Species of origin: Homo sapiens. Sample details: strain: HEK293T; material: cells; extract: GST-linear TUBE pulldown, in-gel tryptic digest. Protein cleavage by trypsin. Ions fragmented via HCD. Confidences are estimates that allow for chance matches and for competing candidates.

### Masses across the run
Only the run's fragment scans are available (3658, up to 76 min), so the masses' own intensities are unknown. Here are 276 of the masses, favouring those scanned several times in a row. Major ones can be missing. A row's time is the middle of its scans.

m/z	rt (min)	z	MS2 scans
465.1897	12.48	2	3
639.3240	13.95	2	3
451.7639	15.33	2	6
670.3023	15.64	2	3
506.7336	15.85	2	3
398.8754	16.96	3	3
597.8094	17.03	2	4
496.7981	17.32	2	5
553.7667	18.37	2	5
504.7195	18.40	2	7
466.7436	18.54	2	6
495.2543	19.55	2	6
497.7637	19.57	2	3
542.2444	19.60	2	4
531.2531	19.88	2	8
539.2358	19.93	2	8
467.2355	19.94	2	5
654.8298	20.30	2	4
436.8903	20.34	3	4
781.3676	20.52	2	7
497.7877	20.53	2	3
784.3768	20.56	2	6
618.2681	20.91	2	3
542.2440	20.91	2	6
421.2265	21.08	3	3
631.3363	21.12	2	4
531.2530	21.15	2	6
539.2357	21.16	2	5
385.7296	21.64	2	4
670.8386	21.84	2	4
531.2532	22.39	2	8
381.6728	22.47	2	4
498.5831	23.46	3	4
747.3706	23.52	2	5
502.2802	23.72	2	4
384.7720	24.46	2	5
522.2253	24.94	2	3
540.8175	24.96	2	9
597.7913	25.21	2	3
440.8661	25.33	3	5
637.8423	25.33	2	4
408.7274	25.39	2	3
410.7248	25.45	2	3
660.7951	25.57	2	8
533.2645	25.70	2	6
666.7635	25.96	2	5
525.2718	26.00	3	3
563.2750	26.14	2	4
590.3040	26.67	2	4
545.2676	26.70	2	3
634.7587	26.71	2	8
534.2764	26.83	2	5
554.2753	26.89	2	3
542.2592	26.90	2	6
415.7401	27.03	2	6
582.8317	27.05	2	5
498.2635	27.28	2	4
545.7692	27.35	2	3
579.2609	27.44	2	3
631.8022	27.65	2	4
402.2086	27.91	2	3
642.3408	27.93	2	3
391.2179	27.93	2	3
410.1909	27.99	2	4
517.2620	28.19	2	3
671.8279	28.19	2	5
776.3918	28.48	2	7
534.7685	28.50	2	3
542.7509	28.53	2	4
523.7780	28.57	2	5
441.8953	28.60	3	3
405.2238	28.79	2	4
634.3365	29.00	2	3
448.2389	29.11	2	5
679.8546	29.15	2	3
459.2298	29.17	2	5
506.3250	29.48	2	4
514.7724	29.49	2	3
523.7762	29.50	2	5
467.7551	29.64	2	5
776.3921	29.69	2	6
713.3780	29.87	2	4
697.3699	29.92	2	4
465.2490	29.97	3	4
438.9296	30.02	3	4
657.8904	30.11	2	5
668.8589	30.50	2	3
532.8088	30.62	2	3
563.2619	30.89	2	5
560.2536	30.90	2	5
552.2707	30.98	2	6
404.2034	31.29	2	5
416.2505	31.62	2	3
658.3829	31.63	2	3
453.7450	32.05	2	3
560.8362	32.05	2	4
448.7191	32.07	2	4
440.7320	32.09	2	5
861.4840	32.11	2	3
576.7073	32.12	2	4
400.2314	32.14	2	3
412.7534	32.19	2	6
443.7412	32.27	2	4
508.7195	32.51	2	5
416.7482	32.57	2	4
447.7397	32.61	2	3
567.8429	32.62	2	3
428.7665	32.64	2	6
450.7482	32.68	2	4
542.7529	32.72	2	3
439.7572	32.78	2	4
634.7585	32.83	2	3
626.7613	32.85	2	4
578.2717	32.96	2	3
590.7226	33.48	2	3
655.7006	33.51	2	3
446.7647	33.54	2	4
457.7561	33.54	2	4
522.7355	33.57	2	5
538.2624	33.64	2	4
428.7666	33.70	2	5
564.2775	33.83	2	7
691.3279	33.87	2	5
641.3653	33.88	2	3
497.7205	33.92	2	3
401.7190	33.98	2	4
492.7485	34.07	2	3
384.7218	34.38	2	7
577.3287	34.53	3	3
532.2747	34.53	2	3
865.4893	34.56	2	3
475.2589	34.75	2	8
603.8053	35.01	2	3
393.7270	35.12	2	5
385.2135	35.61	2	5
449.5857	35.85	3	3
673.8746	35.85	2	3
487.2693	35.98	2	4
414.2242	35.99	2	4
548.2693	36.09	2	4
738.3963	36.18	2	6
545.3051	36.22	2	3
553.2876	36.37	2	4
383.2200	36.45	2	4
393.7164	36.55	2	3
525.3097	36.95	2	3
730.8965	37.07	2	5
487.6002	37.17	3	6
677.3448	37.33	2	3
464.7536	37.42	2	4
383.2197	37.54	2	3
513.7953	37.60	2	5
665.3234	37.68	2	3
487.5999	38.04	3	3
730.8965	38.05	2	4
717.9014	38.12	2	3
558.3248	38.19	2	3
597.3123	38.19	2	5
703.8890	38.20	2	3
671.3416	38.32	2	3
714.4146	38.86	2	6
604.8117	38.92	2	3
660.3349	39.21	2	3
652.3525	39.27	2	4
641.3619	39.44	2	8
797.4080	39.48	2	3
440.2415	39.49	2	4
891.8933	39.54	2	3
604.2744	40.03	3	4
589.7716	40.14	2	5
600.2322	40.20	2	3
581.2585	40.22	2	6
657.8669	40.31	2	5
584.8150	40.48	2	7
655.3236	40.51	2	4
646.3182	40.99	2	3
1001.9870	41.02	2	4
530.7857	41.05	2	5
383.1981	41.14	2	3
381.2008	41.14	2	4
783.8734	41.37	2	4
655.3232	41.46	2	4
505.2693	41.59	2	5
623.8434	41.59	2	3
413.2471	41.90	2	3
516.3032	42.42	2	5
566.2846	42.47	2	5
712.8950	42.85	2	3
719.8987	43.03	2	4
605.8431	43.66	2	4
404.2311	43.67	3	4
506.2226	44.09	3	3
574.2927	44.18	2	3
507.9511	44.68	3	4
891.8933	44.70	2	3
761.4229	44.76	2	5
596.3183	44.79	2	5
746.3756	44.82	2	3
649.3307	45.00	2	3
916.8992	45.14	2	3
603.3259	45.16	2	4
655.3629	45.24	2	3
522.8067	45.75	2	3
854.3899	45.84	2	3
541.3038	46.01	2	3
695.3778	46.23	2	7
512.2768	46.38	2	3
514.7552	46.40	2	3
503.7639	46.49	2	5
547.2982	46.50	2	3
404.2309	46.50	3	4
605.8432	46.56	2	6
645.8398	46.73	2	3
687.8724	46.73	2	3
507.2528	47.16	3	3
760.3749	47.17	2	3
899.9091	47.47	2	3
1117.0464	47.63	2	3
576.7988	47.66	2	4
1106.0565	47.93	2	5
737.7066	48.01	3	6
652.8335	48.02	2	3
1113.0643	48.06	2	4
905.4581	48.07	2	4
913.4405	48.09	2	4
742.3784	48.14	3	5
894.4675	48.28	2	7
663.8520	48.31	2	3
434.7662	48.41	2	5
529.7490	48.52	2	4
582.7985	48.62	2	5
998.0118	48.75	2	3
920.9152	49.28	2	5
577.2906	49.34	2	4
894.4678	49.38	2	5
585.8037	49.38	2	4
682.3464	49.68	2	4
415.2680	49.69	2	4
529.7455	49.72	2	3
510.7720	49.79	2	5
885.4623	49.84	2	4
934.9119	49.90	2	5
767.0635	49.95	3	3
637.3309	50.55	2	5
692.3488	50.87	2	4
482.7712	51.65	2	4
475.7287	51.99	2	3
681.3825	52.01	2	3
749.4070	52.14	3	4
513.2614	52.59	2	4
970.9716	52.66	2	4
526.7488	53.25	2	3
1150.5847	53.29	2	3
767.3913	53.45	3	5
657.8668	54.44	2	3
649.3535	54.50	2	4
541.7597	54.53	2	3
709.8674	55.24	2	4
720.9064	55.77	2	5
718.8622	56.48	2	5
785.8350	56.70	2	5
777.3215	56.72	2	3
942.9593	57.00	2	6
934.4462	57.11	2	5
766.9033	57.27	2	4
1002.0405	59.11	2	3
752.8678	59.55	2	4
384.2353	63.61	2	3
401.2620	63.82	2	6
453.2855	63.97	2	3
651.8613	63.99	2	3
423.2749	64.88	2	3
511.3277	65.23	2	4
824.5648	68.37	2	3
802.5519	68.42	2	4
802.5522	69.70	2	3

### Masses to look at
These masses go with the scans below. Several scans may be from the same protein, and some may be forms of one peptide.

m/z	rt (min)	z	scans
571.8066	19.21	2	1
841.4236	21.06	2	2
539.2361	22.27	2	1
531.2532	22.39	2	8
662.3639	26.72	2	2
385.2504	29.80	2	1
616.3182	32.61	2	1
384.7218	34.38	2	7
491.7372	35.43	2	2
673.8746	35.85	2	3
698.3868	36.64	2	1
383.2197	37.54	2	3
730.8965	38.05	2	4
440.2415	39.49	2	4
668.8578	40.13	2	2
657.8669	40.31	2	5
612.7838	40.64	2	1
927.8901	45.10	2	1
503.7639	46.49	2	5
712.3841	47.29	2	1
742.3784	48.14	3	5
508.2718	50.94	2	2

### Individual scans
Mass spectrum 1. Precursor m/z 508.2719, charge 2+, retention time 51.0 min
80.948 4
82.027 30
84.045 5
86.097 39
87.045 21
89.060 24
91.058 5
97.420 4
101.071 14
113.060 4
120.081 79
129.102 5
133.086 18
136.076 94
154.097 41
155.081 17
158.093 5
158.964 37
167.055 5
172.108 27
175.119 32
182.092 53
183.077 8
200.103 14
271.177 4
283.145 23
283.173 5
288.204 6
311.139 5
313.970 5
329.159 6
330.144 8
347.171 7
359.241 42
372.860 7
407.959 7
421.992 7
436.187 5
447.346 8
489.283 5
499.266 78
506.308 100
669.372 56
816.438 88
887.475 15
Fragment assignments: 84.045: imm Q-17, 86.097: imm L/I, 101.071: a1, 120.081: imm F, 136.076: imm Y, 158.093: y1-17, 172.108: a2, 175.119: y1, 182.092: b2-18, 183.077: b2-17, 200.103: b2, 271.177: y2-17, 283.145: internal FY-28, 288.204: y2, 311.139: internal FY, 329.159: b3-18, 330.144: b3-17, 347.171: b3, 359.241: y3, 489.283: y4-17, 499.266: precursor-18^2+, 506.308: y4, 669.372: y5, 816.438: y6, 887.475: y7
What it could be:
1. QAFYFALR [99%]
Source protein: Structural maintenance of chromosomes protein 4 (SMC4, Q9NTJ3)

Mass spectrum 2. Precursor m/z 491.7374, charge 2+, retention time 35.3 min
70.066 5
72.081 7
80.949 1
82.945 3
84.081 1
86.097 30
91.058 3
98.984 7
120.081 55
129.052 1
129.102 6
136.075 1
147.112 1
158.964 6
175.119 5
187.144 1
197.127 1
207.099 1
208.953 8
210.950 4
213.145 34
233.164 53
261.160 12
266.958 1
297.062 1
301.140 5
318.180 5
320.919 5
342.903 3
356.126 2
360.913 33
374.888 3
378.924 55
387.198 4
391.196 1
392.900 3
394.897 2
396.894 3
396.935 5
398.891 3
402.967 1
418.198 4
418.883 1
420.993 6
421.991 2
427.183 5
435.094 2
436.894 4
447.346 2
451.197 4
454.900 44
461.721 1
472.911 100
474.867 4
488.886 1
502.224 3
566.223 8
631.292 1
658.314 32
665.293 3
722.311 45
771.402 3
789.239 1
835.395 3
Fragment assignments: 72.081: imm V, 86.097: imm L/I, 120.081: imm F, 175.119: y1, 233.164: a2, 261.160: b2, 318.180: b3, 387.198: y3-64, 418.198: y7^2+, 451.197: y3, 502.224: y4-64, 566.223: y4, 658.314: y6-64, 665.293: y5, 722.311: y6, 771.402: y7-64, 835.395: y7
What it could be:
1. FLGVDM[Oxidation]ER [99%]
Source protein: Ras GTPase-activating-like protein IQGAP3 (IQGAP3, Q86VI3)

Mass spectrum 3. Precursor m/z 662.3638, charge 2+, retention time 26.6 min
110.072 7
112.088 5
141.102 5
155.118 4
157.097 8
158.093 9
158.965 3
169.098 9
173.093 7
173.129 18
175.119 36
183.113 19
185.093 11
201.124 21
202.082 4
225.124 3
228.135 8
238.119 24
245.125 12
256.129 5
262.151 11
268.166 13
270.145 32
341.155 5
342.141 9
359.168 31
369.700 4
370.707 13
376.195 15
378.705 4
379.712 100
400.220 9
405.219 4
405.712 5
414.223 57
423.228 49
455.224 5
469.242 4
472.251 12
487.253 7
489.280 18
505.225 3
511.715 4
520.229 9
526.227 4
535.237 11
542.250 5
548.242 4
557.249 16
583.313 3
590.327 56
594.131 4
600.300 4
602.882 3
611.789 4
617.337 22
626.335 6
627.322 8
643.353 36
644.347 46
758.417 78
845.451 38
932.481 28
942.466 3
Fragment assignments: no assignments
What it could be: no reliable match

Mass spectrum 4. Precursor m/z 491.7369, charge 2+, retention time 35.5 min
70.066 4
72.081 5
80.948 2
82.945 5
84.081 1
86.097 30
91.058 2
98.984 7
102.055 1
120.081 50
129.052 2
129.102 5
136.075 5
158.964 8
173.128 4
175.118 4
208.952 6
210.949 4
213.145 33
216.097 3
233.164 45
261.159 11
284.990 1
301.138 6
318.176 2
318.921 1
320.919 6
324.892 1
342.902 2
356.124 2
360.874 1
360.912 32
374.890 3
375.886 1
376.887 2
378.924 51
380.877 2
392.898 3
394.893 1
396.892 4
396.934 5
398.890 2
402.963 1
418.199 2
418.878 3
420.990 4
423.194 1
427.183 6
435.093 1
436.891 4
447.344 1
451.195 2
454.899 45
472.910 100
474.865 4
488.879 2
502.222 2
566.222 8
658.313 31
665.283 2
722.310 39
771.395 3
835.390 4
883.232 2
The same precursor as scan 2 and at about the same time. Recurring here: scan 2's b3, y1, y3, y4, y5, y6, y7 and y7^2+.
Fragment assignments: 72.081: imm V, 86.097: imm L/I, 102.055: imm E, 120.081: imm F, 175.118: y1, 233.164: a2, 261.159: b2, 318.176: b3, 418.199: y7^2+, 451.195: y3, 502.222: y4-64, 566.222: y4, 658.313: y6-64, 665.283: y5, 722.310: y6, 771.395: y7-64, 835.390: y7
What it could be:
1. FLGVDM[Oxidation]ER [99%]
Source protein: Ras GTPase-activating-like protein IQGAP3 (IQGAP3, Q86VI3)

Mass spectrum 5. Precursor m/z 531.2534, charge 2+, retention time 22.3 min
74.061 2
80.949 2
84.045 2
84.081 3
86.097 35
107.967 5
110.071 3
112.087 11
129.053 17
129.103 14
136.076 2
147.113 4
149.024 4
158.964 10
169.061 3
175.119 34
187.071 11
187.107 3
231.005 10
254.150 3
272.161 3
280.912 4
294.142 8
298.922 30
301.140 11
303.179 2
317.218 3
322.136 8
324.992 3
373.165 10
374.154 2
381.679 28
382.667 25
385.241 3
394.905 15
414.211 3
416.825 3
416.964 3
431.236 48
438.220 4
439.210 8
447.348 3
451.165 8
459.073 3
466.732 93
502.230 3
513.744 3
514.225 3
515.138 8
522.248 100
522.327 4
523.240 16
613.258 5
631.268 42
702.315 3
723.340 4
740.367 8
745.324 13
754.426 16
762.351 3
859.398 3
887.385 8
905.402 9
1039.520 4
Fragment assignments: no assignments
What it could be: no reliable match

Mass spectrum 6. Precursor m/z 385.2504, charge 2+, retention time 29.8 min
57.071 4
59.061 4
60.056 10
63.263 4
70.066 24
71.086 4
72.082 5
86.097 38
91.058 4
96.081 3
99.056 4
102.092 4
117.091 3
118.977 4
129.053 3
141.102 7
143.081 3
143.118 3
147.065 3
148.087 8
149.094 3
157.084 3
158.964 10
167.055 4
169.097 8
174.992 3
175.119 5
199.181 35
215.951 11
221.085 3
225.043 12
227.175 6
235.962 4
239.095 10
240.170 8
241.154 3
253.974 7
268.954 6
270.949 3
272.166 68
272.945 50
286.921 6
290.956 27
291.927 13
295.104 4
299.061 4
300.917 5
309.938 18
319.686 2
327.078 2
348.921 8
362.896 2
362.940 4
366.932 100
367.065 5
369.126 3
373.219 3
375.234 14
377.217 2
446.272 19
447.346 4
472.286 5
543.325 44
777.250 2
Fragment assignments: 70.066: imm P, 72.082: imm V, 86.097: imm L/I, 175.119: y1, 199.181: a2, 227.175: b2, 272.166: y5^2+, 375.234: y3, 446.272: y4, 543.325: y5
What it could be:
1. LIPAVTR [80%]
Source protein: Erbin (ERBIN, Q96RT1), if the peptide is right

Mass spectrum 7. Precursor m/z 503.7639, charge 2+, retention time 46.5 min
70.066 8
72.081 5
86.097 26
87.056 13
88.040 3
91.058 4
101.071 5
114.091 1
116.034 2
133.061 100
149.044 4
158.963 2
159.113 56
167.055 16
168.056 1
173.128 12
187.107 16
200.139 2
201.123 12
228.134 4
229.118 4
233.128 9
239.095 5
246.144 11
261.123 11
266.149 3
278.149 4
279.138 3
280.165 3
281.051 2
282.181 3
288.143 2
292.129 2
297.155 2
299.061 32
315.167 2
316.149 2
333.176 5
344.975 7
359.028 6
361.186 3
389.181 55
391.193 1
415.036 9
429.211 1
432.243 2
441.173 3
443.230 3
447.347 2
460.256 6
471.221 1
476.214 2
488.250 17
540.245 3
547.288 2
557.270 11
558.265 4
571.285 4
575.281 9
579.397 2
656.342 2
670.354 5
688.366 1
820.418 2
Fragment assignments: no assignments
What it could be: unknown

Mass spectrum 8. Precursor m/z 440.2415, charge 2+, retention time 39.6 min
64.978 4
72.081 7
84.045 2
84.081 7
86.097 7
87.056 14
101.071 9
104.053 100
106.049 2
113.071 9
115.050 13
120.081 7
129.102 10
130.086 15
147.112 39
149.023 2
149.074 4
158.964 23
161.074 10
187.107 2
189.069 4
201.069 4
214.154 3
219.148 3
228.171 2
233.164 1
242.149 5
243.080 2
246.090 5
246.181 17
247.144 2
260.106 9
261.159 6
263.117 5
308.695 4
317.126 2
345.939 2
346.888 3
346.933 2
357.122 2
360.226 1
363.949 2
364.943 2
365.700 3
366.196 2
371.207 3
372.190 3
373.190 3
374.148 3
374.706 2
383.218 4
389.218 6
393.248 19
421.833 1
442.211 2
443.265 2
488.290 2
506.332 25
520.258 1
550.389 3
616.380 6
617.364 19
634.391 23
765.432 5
Fragment assignments: 72.081: imm V, 84.045: imm Q-17, 84.081: imm K-17, 86.097: imm L/I, 87.056: a2, 101.071: imm Q, 104.053: imm M, 115.050: b2, 120.081: imm F, 129.102: y1-18, 130.086: y1-17, 147.112: y1, 161.074: internal GM-28, 189.069: internal GM, 214.154: internal QI-28, 219.148: internal FV-28, 228.171: y2-18, 233.164: internal IF-28, 242.149: internal QI, 246.090: b3, 246.181: y2, 247.144: internal FV, 260.106: internal MQ, 261.159: internal IF, 317.126: internal GMQ, 357.122: b4-17, 360.226: internal IFV, 373.190: internal MQI, 374.148: b4, 374.706: y6-17^2+, 383.218: y6^2+, 389.218: internal QIF, 393.248: y3, 506.332: y4, 520.258: internal MQIF, 617.364: y5-17, 634.391: y5, 765.432: y6
What it could be:
1. GGMQIFVK [99%]
Source protein: Polyubiquitin-C (UBC, P0CG48) (or a close relative)

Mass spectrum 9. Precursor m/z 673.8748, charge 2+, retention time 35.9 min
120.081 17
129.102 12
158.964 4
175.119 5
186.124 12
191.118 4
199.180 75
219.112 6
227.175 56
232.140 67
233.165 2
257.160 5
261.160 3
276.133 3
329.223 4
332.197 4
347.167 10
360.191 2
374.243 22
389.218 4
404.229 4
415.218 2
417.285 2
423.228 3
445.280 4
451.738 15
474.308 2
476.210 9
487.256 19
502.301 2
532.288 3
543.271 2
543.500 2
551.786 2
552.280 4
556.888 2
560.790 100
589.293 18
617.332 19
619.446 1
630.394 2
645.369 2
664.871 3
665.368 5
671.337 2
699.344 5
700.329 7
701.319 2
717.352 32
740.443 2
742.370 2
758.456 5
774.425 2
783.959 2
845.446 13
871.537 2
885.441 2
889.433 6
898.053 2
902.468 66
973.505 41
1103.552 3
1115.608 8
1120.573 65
Fragment assignments: 120.081: imm F, 175.119: y1, 186.124: internal GK, 191.118: internal FA-28, 199.180: a2, 219.112: internal FA, 227.175: b2, 232.140: y2, 233.165: internal IF-28, 257.160: internal KQ, 261.160: internal IF, 276.133: internal FAG, 332.197: internal IFA, 347.167: y3, 374.243: b3, 389.218: internal IFAG, 404.229: internal FAGK, 417.285: a4, 423.228: y7^2+, 445.280: b4, 451.738: y8^2+, 474.308: a5, 476.210: y4, 487.256: y9^2+, 502.301: b5, 551.786: y10-18^2+, 552.280: y10-17^2+, 560.790: y10^2+, 589.293: y5, 617.332: y11^2+, 630.394: b6, 664.871: precursor-18^2+, 665.368: precursor-18^2+ 13C, 699.344: y6-18, 700.329: y6-17, 717.352: y6, 740.443: b7-18, 758.456: b7, 845.446: y7, 871.537: b8, 885.441: y8-17, 902.468: y8, 973.505: y9, 1103.552: y10-17, 1115.608: b10, 1120.573: y10
What it could be:
1. LIFAGKQLEDGR [99%]
Source protein: Polyubiquitin-C (UBC, P0CG48) (or a close relative)

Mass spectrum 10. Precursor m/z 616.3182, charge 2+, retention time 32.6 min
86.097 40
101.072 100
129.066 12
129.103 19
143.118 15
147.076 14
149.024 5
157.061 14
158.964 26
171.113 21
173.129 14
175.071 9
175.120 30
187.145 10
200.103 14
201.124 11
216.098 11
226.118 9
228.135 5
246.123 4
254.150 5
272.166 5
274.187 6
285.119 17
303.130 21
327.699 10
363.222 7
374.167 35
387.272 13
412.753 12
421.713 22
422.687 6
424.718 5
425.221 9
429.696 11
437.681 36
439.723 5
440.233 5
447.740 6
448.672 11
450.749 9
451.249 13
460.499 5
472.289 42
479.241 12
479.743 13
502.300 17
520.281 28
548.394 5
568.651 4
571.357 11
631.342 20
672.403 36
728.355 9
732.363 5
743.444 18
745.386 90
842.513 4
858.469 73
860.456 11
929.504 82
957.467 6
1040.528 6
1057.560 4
Fragment assignments: 86.097: imm L/I, 101.072: imm Q, 147.076: a2, 157.061: b2-18, 175.071: b2, 175.120: y1, 200.103: internal QA, 216.098: internal SQ, 228.135: internal LN, 274.187: y2, 285.119: b3-18, 303.130: b3, 374.167: b4, 387.272: y3, 502.300: y4, 520.281: y9-18^2+, 631.342: y5, 728.355: y6-17, 745.386: y6, 858.469: y7, 929.504: y8, 1040.528: y9-17, 1057.560: y9
What it could be:
1. SSQALNEDIVR [99%]
Source protein: Kinesin-like protein KIF7 (KIF7, Q2M1P5)

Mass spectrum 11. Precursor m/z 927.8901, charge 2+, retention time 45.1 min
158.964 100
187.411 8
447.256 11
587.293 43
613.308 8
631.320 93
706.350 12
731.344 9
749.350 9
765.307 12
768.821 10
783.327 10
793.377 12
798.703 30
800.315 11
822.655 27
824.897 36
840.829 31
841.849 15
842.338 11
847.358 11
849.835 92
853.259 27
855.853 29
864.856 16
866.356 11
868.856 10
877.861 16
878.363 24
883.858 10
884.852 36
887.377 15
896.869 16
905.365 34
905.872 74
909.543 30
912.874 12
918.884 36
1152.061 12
Fragment assignments: no assignments
What it could be: no peptide assigned

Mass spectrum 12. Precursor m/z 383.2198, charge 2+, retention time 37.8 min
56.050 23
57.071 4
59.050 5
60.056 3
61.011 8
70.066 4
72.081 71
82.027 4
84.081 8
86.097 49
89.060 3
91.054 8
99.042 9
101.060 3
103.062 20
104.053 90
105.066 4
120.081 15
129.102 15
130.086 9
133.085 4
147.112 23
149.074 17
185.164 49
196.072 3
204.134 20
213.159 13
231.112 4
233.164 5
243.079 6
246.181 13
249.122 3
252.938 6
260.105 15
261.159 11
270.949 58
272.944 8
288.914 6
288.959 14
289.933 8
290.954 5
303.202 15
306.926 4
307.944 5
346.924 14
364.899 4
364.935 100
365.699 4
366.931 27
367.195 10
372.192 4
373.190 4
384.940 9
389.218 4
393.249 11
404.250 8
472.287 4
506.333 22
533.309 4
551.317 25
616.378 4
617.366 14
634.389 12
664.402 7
Fragment assignments: no assignments
What it could be: no reliable match

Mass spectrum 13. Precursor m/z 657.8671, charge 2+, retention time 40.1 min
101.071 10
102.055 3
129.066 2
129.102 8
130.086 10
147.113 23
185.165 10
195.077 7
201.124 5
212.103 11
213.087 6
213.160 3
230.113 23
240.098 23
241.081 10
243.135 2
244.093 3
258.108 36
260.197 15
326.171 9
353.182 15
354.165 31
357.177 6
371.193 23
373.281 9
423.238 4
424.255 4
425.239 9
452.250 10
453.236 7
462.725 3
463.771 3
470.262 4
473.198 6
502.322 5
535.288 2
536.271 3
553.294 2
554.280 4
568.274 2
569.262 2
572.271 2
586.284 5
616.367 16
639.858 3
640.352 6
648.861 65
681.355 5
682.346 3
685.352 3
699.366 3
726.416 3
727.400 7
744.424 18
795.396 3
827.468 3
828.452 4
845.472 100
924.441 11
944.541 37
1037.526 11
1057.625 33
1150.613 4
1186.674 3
Fragment assignments: 101.071: a1, 102.055: imm E, 129.102: y1-18, 130.086: y1-17, 147.113: y1, 185.165: internal LV-28, 201.124: internal VT, 213.160: internal LV, 230.113: a2, 240.098: b2-18, 241.081: b2-17, 243.135: internal EL, 244.093: internal NE, 258.108: b2, 260.197: y2, 353.182: b3-18, 354.165: b3-17, 357.177: internal NEL, 371.193: b3, 373.281: y3, 423.238: y7^2+, 452.250: b4-18, 453.236: b4-17, 463.771: y8-18^2+, 470.262: b4, 473.198: internal TQNE, 502.322: y4, 553.294: b5-18, 554.280: b5-17, 616.367: y5, 648.861: precursor-18^2+, 681.355: b6-18, 682.346: b6-17, 699.366: b6, 726.416: y6-18, 727.400: y6-17, 744.424: y6, 795.396: b7-18, 827.468: y7-18, 828.452: y7-17, 845.472: y7, 924.441: b8-18, 944.541: y8, 1037.526: b9-18, 1057.625: y9, 1150.613: b10-18, 1186.674: y10
What it could be:
1. QELVTQNELLK [99%]
Source protein: TNFAIP3-interacting protein 1 (TNIP1, Q15025)

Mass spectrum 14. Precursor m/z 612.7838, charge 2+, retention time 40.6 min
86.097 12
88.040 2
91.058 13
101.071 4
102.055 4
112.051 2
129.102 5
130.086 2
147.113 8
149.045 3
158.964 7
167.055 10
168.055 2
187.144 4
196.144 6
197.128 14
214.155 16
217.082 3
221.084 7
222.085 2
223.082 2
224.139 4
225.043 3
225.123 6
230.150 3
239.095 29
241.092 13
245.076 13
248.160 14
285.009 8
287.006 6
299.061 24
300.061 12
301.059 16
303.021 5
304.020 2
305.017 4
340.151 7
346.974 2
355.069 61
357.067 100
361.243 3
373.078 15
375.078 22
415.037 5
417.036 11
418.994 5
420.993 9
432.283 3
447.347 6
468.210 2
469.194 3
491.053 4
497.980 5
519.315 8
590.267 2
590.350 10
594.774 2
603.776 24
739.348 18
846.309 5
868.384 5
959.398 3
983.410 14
Fragment assignments: 86.097: imm L/I, 88.040: imm D, 101.071: a1, 102.055: imm E, 129.102: y1-18, 130.086: y1-17, 147.113: y1, 214.155: a2, 224.139: b2-18, 225.123: b2-17, 230.150: y2-18, 248.160: y2, 340.151: b3-17, 361.243: y3, 432.283: y4, 468.210: b4-18, 469.194: b4-17, 519.315: y5, 590.350: y6, 603.776: precursor-18^2+, 739.348: y7, 846.309: b8-18, 868.384: y8, 959.398: b9-18, 983.410: y9
What it could be:
1. QLDEC[+45.9877]ASAITK [90%]
Source protein: Structural maintenance of chromosomes protein 4 (SMC4, Q9NTJ3)

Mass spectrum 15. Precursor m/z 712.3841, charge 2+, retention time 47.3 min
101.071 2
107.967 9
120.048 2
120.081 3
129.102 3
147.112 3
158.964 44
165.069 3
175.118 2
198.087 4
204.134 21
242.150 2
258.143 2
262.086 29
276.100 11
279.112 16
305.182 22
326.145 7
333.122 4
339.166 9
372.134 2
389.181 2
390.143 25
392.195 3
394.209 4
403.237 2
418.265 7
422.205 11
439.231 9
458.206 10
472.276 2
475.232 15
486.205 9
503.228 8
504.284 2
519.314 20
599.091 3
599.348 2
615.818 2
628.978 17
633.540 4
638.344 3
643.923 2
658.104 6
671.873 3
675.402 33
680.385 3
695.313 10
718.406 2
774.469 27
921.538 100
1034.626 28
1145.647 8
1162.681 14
Fragment assignments: 101.071: imm Q, 120.081: imm F, 129.102: y1-18, 147.112: y1, 198.087: b3-64, 204.134: y2, 242.150: internal QI, 258.143: internal K[Formyl]T, 262.086: b3, 276.100: internal M[Oxidation]Q, 305.182: y3, 326.145: b4-64, 333.122: internal GM[Oxidation]Q, 372.134: b4-18, 390.143: b4, 403.237: internal FVK[Formyl], 418.265: y4, 439.231: b5-64, 472.276: internal K[Formyl]TLT, 475.232: a5, 486.205: b5-17, 503.228: b5, 504.284: internal FVK[Formyl]T, 519.314: y5, 675.402: y6, 680.385: precursor-64^2+, 774.469: y7, 921.538: y8, 1034.626: y9, 1145.647: y10-17, 1162.681: y10
What it could be:
1. GGM[Oxidation]QIFVK[Formyl]TLTGK [90%]
Source protein: Polyubiquitin-C (UBC, P0CG48) (or a close relative)

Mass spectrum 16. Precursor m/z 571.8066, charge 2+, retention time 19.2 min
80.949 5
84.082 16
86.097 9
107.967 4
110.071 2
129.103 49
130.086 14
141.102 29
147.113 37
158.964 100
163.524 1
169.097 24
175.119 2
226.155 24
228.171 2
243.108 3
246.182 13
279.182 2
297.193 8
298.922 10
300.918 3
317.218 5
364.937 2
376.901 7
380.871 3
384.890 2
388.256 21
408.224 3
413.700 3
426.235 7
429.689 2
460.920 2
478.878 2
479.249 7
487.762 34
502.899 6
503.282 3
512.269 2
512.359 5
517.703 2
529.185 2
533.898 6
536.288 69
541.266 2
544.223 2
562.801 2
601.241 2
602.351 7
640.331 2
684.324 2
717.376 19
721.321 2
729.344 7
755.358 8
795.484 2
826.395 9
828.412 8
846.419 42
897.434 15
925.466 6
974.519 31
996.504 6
Fragment assignments: 84.082: imm K-17, 129.103: y1-18, 130.086: y1-17, 141.102: a2, 147.113: y1, 169.097: b2, 226.155: internal PK, 228.171: y2-18, 246.182: y2, 279.182: b3-18, 297.193: b3, 317.218: y3, 388.256: y4, 408.224: b4-18, 413.700: b8^2+, 426.235: b4, 479.249: y9-17^2+, 487.762: y9^2+, 503.282: y5, 536.288: y10^2+, 541.266: b5, 562.801: precursor-18^2+, 602.351: y6, 640.331: b6, 684.324: internal PKEDVD, 717.376: y7, 755.358: b7, 826.395: b8, 828.412: y8-18, 846.419: y8, 897.434: b9, 974.519: y9, 996.504: b10
What it could be:
1. APKEDVDAAVK [99%]
Source protein: Bifunctional glutamate/proline--tRNA ligase (EPRS1, P07814)

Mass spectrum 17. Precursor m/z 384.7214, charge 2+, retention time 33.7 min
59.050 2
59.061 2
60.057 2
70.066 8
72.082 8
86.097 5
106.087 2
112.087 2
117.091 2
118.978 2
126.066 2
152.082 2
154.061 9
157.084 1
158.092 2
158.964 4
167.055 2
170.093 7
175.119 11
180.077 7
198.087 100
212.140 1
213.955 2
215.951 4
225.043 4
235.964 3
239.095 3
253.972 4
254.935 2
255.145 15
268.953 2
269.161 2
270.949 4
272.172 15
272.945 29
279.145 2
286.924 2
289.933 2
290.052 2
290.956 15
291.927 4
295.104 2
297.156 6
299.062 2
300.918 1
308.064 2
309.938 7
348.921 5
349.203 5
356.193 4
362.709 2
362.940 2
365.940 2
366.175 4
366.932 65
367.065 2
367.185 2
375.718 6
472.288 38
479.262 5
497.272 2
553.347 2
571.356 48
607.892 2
Fragment assignments: 70.066: imm P, 86.097: imm L/I, 112.087: imm R-17, 158.092: y1-17, 175.119: y1, 255.145: y2-17, 269.161: a3, 272.172: y2, 279.145: b3-18, 297.156: b3, 349.203: y6^2+, 366.175: b4-18, 375.718: precursor-18^2+, 472.288: y4, 479.262: b5-18, 497.272: b5
What it could be:
1. APQSIPR [60%]
Source protein: Autophagy-related protein 9A (ATG9A, Q7Z3C6), if the peptide is right

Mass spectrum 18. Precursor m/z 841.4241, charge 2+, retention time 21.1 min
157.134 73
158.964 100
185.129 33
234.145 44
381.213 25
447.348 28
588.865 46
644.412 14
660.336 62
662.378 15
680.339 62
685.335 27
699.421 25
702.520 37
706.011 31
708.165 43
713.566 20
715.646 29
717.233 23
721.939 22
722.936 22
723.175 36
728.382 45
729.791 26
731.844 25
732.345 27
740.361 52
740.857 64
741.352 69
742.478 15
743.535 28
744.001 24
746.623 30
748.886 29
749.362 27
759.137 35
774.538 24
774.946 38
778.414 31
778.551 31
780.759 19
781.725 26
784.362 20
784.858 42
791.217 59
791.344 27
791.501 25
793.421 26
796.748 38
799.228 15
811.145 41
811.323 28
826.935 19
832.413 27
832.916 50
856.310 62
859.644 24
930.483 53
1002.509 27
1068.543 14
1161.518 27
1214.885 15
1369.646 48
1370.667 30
Fragment assignments: 157.134: a2, 185.129: b2, 234.145: y2, 381.213: y3, 680.339: y6, 685.335: y13^2+, 740.361: y14-18^2+, 740.857: y14-17^2+, 741.352: y14-17^2+ 13C, 749.362: y14^2+, 793.421: y7, 832.413: precursor-18^2+, 832.916: precursor-17^2+, 930.483: y8, 1002.509: b10
What it could be:
1. AIQGGTSHHLGQNFSK [90%]
Source protein: Bifunctional glutamate/proline--tRNA ligase (EPRS1, P07814)

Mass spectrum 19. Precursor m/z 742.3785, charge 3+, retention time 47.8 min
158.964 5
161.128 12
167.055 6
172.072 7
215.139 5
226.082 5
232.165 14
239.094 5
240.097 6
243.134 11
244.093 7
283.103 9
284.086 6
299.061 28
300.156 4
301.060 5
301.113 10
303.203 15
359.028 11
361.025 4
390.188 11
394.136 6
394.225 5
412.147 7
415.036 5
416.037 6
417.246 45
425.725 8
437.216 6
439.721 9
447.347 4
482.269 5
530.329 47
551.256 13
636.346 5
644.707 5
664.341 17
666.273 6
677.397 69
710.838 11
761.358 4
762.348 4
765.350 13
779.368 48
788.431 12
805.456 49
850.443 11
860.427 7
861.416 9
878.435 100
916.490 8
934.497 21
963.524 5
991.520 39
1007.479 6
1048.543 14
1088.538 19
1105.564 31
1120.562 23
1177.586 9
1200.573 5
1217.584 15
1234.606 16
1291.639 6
Fragment assignments: no assignments
What it could be: unassigned

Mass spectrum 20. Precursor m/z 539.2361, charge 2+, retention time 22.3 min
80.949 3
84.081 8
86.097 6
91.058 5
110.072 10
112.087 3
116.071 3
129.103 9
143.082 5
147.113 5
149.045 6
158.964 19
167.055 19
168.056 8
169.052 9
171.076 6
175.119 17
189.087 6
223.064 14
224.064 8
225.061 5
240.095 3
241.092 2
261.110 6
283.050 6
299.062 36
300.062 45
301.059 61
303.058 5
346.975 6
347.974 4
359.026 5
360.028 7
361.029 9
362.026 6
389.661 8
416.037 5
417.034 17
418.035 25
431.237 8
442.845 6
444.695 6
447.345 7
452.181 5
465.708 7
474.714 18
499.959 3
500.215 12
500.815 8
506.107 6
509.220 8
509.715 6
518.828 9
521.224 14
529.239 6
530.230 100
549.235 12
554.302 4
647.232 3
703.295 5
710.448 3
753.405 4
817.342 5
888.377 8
Fragment assignments: 86.097: imm L/I, 110.072: imm H, 112.087: imm R-17, 171.076: b2-18, 175.119: y1, 189.087: b2, 444.695: y7^2+, 530.230: precursor-17^2+, 554.302: y4, 703.295: y5, 817.342: y6, 888.377: y7
What it could be:
1. STANC[+45.9877]HLER at M+1 [75%]
Source protein: Phosphatidylinositol 4-phosphate 3-kinase C2 domain-containing subunit alpha (PIK3C2A, O00443), if the peptide is right

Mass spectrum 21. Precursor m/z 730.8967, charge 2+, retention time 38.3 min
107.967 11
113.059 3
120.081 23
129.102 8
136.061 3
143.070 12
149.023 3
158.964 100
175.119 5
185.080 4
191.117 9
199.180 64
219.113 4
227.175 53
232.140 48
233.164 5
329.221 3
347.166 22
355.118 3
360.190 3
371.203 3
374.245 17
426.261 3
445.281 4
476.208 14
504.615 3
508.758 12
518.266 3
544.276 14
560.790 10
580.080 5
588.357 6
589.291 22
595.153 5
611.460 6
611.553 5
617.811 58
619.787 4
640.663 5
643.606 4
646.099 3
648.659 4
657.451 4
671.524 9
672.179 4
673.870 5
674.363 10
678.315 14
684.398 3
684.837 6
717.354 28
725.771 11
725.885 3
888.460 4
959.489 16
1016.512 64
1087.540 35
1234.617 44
Against scan 9, the neutral mass is about 114.04 Da heavier. Shared peaks include scan 9's b3, b4, y1, y2, y3, y4, y5 and y6. Moved by the same mass, divided by the ion's charge: that scan's y7 to 959.489, y8 to 1016.512, y8^2+ to 508.758, y9 to 1087.540, y9^2+ to 544.276.
Fragment assignments: 120.081: imm F, 175.119: y1, 191.117: internal FA-28, 199.180: a2, 219.113: internal FA, 227.175: b2, 232.140: y2, 347.166: y3, 371.203: internal K[GG]Q, 374.245: b3, 445.281: b4, 476.208: y4, 508.758: y8^2+, 544.276: y9^2+, 589.291: y5, 617.811: y10^2+, 717.354: y6, 959.489: y7, 1016.512: y8, 1087.540: y9, 1234.617: y10
What it could be:
1. LIFAGK[GG]QLEDGR [99%]
Source protein: Polyubiquitin-C (UBC, P0CG48) (or a close relative)

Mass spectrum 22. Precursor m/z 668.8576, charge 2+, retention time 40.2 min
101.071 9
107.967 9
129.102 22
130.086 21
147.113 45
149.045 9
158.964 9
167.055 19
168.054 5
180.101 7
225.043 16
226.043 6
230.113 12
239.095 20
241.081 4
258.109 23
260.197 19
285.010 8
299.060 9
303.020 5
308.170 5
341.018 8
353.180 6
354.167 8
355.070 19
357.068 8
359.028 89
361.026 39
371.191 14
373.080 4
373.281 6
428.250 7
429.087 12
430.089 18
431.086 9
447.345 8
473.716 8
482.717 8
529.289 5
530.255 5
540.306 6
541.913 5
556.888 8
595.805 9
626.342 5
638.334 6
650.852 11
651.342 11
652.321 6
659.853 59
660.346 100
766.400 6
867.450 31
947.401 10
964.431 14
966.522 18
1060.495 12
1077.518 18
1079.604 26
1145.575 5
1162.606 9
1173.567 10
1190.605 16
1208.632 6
Compared with scan 13, this peptide measures about 21.98 Da heavier. The peaks in common include that scan's b2, b3, y1, y2 and y3. Shifted by that mass: scan 13's y6 to 766.400, y7 to 867.450, y8 to 966.522, y9 to 1079.604, y10 to 1208.632.
Fragment assignments: 101.071: a1, 129.102: y1-18, 130.086: y1-17, 147.113: y1, 230.113: a2, 241.081: b2-17, 258.109: b2, 260.197: y2, 353.180: b3-18, 354.167: b3-17, 371.191: b3, 373.281: y3, 540.306: y9^2+, 659.853: precursor-18^2+, 660.346: precursor-17^2+, 766.400: y6, 867.450: y7, 947.401: b8-17, 964.431: b8, 966.522: y8, 1060.495: b9-17, 1077.518: b9, 1079.604: y9, 1162.606: a10, 1173.567: b10-17, 1190.605: b10, 1208.632: y10
What it could be:
1. QELVTQNELLK + a sodium ion in place of a proton (+21.982 Da) (site open) [90%]
Source protein: TNFAIP3-interacting protein 1 (TNIP1, Q15025)

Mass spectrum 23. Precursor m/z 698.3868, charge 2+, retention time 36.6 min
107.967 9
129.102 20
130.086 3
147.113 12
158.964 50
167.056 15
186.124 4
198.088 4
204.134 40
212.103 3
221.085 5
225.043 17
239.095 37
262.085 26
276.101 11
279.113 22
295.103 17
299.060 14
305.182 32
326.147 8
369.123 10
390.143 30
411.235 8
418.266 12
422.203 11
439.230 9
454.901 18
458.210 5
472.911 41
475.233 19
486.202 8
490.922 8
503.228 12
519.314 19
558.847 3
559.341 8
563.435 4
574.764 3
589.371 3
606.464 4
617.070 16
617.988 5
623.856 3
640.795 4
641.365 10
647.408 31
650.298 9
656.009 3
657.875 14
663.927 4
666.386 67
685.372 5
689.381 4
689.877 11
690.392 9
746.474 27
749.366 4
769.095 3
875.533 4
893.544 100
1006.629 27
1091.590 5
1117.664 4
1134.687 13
Compared with scan 15, the neutral mass is about 27.99 Da lighter. The peaks in common include scan 15's b3, b4, b5, y1, y2, y3, y4 and y5. Shifted by that mass: that scan's y6 to 647.408, y7 to 746.474, y8 to 893.544, y9 to 1006.629, y10 to 1134.687.
Fragment assignments: 129.102: y1-18, 130.086: y1-17, 147.113: y1, 186.124: y2-18, 198.088: b3-64, 204.134: y2, 262.085: b3, 276.101: internal M[Oxidation]Q, 305.182: y3, 326.147: b4-64, 390.143: b4, 418.266: y4, 439.230: b8^2+, 475.233: a5, 486.202: b5-17, 503.228: b5, 519.314: y5, 558.847: y10-18^2+, 641.365: y11^2+, 647.408: y6, 650.298: b6, 666.386: precursor-64^2+, 689.381: precursor-18^2+, 689.877: precursor-17^2+, 746.474: y7, 749.366: b7, 875.533: y8-18, 893.544: y8, 1006.629: y9, 1091.590: b10, 1117.664: y10-17, 1134.687: y10
What it could be:
1. GGM[Oxidation]QIFVKTLTGK [99%]
Source protein: Polyubiquitin-C (UBC, P0CG48) (or a close relative)

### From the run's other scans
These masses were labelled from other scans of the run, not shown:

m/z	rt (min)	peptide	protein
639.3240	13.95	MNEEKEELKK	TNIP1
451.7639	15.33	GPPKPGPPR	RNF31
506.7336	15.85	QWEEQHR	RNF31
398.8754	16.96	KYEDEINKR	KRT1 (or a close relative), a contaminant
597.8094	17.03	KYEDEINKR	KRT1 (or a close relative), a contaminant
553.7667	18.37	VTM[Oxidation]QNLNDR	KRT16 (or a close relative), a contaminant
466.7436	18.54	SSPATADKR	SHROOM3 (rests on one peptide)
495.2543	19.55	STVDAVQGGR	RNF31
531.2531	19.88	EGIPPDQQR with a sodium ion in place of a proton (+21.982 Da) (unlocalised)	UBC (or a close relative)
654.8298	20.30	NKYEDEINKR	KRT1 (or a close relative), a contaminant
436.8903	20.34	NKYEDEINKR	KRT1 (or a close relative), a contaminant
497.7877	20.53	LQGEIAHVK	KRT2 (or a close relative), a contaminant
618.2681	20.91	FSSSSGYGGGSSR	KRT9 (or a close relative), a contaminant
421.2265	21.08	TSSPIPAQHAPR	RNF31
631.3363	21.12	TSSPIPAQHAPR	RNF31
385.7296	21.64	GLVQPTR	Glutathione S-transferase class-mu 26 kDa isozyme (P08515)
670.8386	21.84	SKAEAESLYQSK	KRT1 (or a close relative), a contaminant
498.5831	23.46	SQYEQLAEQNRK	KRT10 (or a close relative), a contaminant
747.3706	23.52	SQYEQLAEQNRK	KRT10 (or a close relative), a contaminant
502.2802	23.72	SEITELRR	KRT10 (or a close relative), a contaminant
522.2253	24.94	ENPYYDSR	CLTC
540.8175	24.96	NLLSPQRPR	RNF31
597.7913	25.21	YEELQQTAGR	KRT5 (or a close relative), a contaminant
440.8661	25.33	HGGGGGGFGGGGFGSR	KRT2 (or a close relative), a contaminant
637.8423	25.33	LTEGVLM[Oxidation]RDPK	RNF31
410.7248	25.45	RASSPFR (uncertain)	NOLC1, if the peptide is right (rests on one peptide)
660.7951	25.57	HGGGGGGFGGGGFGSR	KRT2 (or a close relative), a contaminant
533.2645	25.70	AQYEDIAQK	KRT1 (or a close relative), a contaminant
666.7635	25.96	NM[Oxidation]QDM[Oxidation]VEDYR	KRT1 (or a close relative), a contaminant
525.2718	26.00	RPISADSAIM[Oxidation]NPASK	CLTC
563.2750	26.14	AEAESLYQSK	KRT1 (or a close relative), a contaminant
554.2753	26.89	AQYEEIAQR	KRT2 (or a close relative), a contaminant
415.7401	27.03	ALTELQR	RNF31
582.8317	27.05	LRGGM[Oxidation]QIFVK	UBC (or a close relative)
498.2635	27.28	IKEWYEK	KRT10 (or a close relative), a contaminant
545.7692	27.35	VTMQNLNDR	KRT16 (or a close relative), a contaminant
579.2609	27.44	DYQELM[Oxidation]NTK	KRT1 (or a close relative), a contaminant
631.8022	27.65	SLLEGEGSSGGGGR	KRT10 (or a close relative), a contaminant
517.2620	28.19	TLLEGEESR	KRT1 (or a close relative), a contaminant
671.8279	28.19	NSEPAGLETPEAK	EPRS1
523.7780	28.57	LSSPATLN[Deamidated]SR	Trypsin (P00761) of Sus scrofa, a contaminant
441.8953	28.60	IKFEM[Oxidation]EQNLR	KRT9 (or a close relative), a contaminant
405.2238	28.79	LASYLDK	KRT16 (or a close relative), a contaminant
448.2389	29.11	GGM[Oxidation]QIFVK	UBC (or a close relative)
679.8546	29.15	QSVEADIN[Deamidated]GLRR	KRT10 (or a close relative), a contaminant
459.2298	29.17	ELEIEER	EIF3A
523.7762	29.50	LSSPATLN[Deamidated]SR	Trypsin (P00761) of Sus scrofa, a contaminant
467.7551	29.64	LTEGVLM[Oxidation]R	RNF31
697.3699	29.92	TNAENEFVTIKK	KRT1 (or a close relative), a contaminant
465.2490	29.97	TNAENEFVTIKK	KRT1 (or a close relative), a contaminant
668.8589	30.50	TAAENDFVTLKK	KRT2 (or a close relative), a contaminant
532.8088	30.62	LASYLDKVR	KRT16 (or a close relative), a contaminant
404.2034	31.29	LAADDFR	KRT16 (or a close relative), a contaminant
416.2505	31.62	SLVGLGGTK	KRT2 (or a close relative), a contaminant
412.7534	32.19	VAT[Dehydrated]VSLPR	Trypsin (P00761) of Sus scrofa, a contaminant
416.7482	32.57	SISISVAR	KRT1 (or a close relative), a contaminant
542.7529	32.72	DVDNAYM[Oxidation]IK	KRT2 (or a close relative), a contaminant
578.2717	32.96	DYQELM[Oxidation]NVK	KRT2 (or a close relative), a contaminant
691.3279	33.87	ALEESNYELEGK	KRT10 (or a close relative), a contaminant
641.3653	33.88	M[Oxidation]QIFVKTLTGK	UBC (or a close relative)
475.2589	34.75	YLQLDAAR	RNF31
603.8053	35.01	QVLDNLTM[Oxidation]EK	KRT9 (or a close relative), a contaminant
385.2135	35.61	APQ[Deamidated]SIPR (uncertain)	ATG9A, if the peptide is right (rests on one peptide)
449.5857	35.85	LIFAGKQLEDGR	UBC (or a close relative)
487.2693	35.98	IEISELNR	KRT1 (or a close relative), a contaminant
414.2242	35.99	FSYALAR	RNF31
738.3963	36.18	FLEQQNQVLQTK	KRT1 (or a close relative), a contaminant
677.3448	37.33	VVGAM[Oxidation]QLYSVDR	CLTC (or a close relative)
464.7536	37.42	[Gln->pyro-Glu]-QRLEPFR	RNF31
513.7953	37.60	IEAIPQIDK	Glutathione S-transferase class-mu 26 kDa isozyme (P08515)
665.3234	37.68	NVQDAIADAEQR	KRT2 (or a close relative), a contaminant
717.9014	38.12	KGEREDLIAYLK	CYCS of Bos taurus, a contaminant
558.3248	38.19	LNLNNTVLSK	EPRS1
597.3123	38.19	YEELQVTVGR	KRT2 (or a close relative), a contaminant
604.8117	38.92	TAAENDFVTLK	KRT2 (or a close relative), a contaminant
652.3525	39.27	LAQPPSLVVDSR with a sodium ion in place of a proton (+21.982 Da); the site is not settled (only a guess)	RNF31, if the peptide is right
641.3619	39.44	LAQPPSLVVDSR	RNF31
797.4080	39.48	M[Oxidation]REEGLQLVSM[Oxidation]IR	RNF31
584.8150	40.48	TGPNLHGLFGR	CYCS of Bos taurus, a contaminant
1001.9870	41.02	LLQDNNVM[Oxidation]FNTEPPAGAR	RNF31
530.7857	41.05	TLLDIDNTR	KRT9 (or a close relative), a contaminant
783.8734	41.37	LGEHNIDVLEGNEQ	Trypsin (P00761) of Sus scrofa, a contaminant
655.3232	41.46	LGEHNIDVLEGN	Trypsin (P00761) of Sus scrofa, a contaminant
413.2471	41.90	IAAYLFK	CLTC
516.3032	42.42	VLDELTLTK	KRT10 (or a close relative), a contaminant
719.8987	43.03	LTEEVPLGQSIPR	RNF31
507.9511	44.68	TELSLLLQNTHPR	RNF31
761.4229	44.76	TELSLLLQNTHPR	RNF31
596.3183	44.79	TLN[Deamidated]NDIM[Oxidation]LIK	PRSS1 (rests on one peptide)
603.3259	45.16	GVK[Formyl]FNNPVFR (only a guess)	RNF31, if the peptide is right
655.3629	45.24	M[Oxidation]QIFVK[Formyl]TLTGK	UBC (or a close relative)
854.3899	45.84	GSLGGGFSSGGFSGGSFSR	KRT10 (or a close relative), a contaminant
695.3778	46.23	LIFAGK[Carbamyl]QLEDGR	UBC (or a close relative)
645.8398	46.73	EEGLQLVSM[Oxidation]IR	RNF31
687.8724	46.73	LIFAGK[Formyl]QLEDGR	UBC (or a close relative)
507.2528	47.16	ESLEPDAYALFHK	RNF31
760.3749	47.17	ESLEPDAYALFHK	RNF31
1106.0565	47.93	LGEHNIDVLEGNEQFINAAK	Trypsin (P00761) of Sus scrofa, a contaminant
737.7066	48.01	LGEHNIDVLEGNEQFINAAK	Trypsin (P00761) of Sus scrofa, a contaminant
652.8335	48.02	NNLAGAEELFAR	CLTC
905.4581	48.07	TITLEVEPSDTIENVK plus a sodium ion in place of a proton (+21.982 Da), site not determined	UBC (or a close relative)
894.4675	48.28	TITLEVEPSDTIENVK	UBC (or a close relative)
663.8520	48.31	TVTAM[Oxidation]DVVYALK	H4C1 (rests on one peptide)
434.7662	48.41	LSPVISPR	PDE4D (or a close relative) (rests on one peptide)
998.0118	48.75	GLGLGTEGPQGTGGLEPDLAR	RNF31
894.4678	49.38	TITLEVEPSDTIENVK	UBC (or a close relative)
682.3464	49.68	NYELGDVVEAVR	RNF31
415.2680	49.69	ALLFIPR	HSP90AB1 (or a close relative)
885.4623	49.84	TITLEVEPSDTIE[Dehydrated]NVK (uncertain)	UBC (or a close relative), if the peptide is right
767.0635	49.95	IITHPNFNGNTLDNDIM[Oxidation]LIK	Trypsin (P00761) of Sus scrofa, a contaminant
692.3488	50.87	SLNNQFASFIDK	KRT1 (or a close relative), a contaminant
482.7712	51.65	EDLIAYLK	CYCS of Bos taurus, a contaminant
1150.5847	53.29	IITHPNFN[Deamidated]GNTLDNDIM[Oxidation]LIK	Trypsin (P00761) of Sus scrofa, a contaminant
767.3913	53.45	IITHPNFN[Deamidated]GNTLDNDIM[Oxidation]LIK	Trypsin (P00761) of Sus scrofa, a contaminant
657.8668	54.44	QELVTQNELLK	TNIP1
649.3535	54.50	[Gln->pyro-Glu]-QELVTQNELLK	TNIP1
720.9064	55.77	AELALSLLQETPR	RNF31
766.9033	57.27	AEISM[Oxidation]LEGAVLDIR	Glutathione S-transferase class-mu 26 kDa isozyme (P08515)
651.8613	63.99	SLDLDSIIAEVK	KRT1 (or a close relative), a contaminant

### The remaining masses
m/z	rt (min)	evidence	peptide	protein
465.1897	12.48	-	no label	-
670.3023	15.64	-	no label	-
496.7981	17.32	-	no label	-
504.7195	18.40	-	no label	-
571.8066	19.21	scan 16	APKEDVDAAVK	EPRS1
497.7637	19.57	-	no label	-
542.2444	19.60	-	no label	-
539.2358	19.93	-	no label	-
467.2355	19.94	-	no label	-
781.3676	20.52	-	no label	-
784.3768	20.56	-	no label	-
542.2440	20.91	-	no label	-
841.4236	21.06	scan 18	AIQGGTSHHLGQNFSK	EPRS1
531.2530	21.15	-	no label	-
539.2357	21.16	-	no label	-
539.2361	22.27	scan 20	STANC[+45.9877]HLER at M+1 (uncertain)	PIK3C2A, if the peptide is right
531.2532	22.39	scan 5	no label	-
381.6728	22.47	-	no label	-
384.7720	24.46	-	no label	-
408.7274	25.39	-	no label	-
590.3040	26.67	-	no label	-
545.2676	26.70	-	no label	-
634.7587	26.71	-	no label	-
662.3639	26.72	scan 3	no label	-
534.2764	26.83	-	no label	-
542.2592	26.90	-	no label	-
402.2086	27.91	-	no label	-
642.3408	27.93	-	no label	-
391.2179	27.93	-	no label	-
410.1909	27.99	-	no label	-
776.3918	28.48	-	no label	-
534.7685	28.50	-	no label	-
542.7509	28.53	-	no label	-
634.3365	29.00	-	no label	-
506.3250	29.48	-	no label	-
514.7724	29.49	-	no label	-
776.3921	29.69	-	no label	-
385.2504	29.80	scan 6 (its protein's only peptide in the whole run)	LIPAVTR (uncertain)	ERBIN, if the peptide is right (rests on one peptide)
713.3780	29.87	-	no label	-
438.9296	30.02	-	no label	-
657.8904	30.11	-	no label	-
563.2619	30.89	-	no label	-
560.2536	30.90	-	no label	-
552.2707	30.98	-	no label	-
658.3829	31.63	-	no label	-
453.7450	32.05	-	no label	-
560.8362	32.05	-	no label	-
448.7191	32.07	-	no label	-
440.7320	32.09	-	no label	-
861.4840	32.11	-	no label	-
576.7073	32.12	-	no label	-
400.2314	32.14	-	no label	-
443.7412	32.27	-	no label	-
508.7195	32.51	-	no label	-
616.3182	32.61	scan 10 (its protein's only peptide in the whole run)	SSQALNEDIVR	KIF7 (rests on one peptide)
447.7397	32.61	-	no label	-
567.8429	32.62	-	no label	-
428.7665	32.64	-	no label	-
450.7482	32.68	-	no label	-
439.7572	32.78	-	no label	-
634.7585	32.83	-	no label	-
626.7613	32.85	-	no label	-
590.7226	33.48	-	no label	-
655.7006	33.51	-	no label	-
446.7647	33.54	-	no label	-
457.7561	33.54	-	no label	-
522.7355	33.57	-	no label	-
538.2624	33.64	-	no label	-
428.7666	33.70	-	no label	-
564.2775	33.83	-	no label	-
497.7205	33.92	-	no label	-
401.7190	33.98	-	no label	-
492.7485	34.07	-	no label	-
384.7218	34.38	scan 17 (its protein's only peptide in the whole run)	APQSIPR (uncertain)	ATG9A, if the peptide is right (rests on one peptide)
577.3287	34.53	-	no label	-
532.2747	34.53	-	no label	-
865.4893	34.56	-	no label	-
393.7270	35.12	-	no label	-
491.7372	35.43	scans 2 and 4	FLGVDM[Oxidation]ER	IQGAP3
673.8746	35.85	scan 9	LIFAGKQLEDGR	UBC (or a close relative)
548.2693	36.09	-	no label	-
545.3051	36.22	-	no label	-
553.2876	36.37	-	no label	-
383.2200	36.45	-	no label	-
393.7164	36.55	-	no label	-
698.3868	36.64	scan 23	GGM[Oxidation]QIFVKTLTGK	UBC (or a close relative)
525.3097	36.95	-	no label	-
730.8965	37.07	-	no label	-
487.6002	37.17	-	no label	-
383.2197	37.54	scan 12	no label	-
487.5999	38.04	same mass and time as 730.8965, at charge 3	LIFAGK[GG]QLEDGR	UBC (or a close relative)
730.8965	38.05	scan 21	LIFAGK[GG]QLEDGR	UBC (or a close relative)
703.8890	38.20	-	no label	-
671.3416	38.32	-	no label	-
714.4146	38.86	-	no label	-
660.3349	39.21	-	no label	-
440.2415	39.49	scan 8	GGMQIFVK	UBC (or a close relative)
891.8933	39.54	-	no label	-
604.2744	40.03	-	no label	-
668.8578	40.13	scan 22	QELVTQNELLK, carrying a sodium ion in place of a proton (+21.982 Da) at an undetermined site	TNIP1
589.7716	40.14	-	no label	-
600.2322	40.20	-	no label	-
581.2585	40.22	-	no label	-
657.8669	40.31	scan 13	QELVTQNELLK	TNIP1
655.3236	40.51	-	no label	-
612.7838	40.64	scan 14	QLDEC[+45.9877]ASAITK	SMC4
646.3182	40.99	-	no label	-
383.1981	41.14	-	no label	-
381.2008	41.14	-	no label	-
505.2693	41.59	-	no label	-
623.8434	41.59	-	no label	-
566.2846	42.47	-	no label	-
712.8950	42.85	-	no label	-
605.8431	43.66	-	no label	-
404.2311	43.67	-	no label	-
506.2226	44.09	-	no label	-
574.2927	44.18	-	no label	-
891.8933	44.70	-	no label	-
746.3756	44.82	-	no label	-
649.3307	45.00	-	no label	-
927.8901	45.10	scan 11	no label	-
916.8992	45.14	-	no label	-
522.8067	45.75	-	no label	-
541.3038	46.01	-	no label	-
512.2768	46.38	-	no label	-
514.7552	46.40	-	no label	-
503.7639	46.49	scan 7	no label	-
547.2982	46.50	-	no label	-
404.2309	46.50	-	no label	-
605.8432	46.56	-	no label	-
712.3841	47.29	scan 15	GGM[Oxidation]QIFVK[Formyl]TLTGK	UBC (or a close relative)
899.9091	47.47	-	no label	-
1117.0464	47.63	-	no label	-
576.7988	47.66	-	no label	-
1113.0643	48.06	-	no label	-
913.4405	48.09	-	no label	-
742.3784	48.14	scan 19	no label	-
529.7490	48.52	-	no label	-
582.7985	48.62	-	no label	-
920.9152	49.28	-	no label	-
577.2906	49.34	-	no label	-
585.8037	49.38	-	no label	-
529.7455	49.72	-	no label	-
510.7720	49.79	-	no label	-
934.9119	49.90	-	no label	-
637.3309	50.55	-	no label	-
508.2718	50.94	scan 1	QAFYFALR	SMC4
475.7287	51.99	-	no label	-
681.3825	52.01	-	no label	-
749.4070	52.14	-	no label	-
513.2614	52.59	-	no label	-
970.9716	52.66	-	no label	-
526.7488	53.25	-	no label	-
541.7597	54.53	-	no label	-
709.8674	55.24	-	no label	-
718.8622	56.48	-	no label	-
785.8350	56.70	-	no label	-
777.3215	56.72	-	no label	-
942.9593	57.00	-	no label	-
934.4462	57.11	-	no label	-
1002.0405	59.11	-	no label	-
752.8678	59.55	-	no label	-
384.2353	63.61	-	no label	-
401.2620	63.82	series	likely a PEG-type polymer or detergent, one of a series with steps of C2H4O	-
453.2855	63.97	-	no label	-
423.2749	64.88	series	likely a PEG-type polymer or detergent, one of a series with steps of C2H4O	-
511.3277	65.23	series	likely a PEG-type polymer or detergent, one of a series with steps of C2H4O	-
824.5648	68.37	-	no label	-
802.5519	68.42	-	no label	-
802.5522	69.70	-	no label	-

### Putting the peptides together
- Scans 1 and 14: 2 peptides of Structural maintenance of chromosomes protein 4 (SMC4, Q9NTJ3). These scans cover residues 706-713 and 912-922 of its 1288 residues.
- Scans 8, 9, 15, 21 and 23: 3 peptides of Polyubiquitin-C (UBC, P0CG48). These scans cover residues 43-54 and 75-87 of its 685 residues. Each could also come from a close relative.
- Scans 16 and 18: 2 peptides of Bifunctional glutamate/proline--tRNA ligase (EPRS1, P07814). These scans cover residues 772-782 and 1235-1250 of its 1512 residues.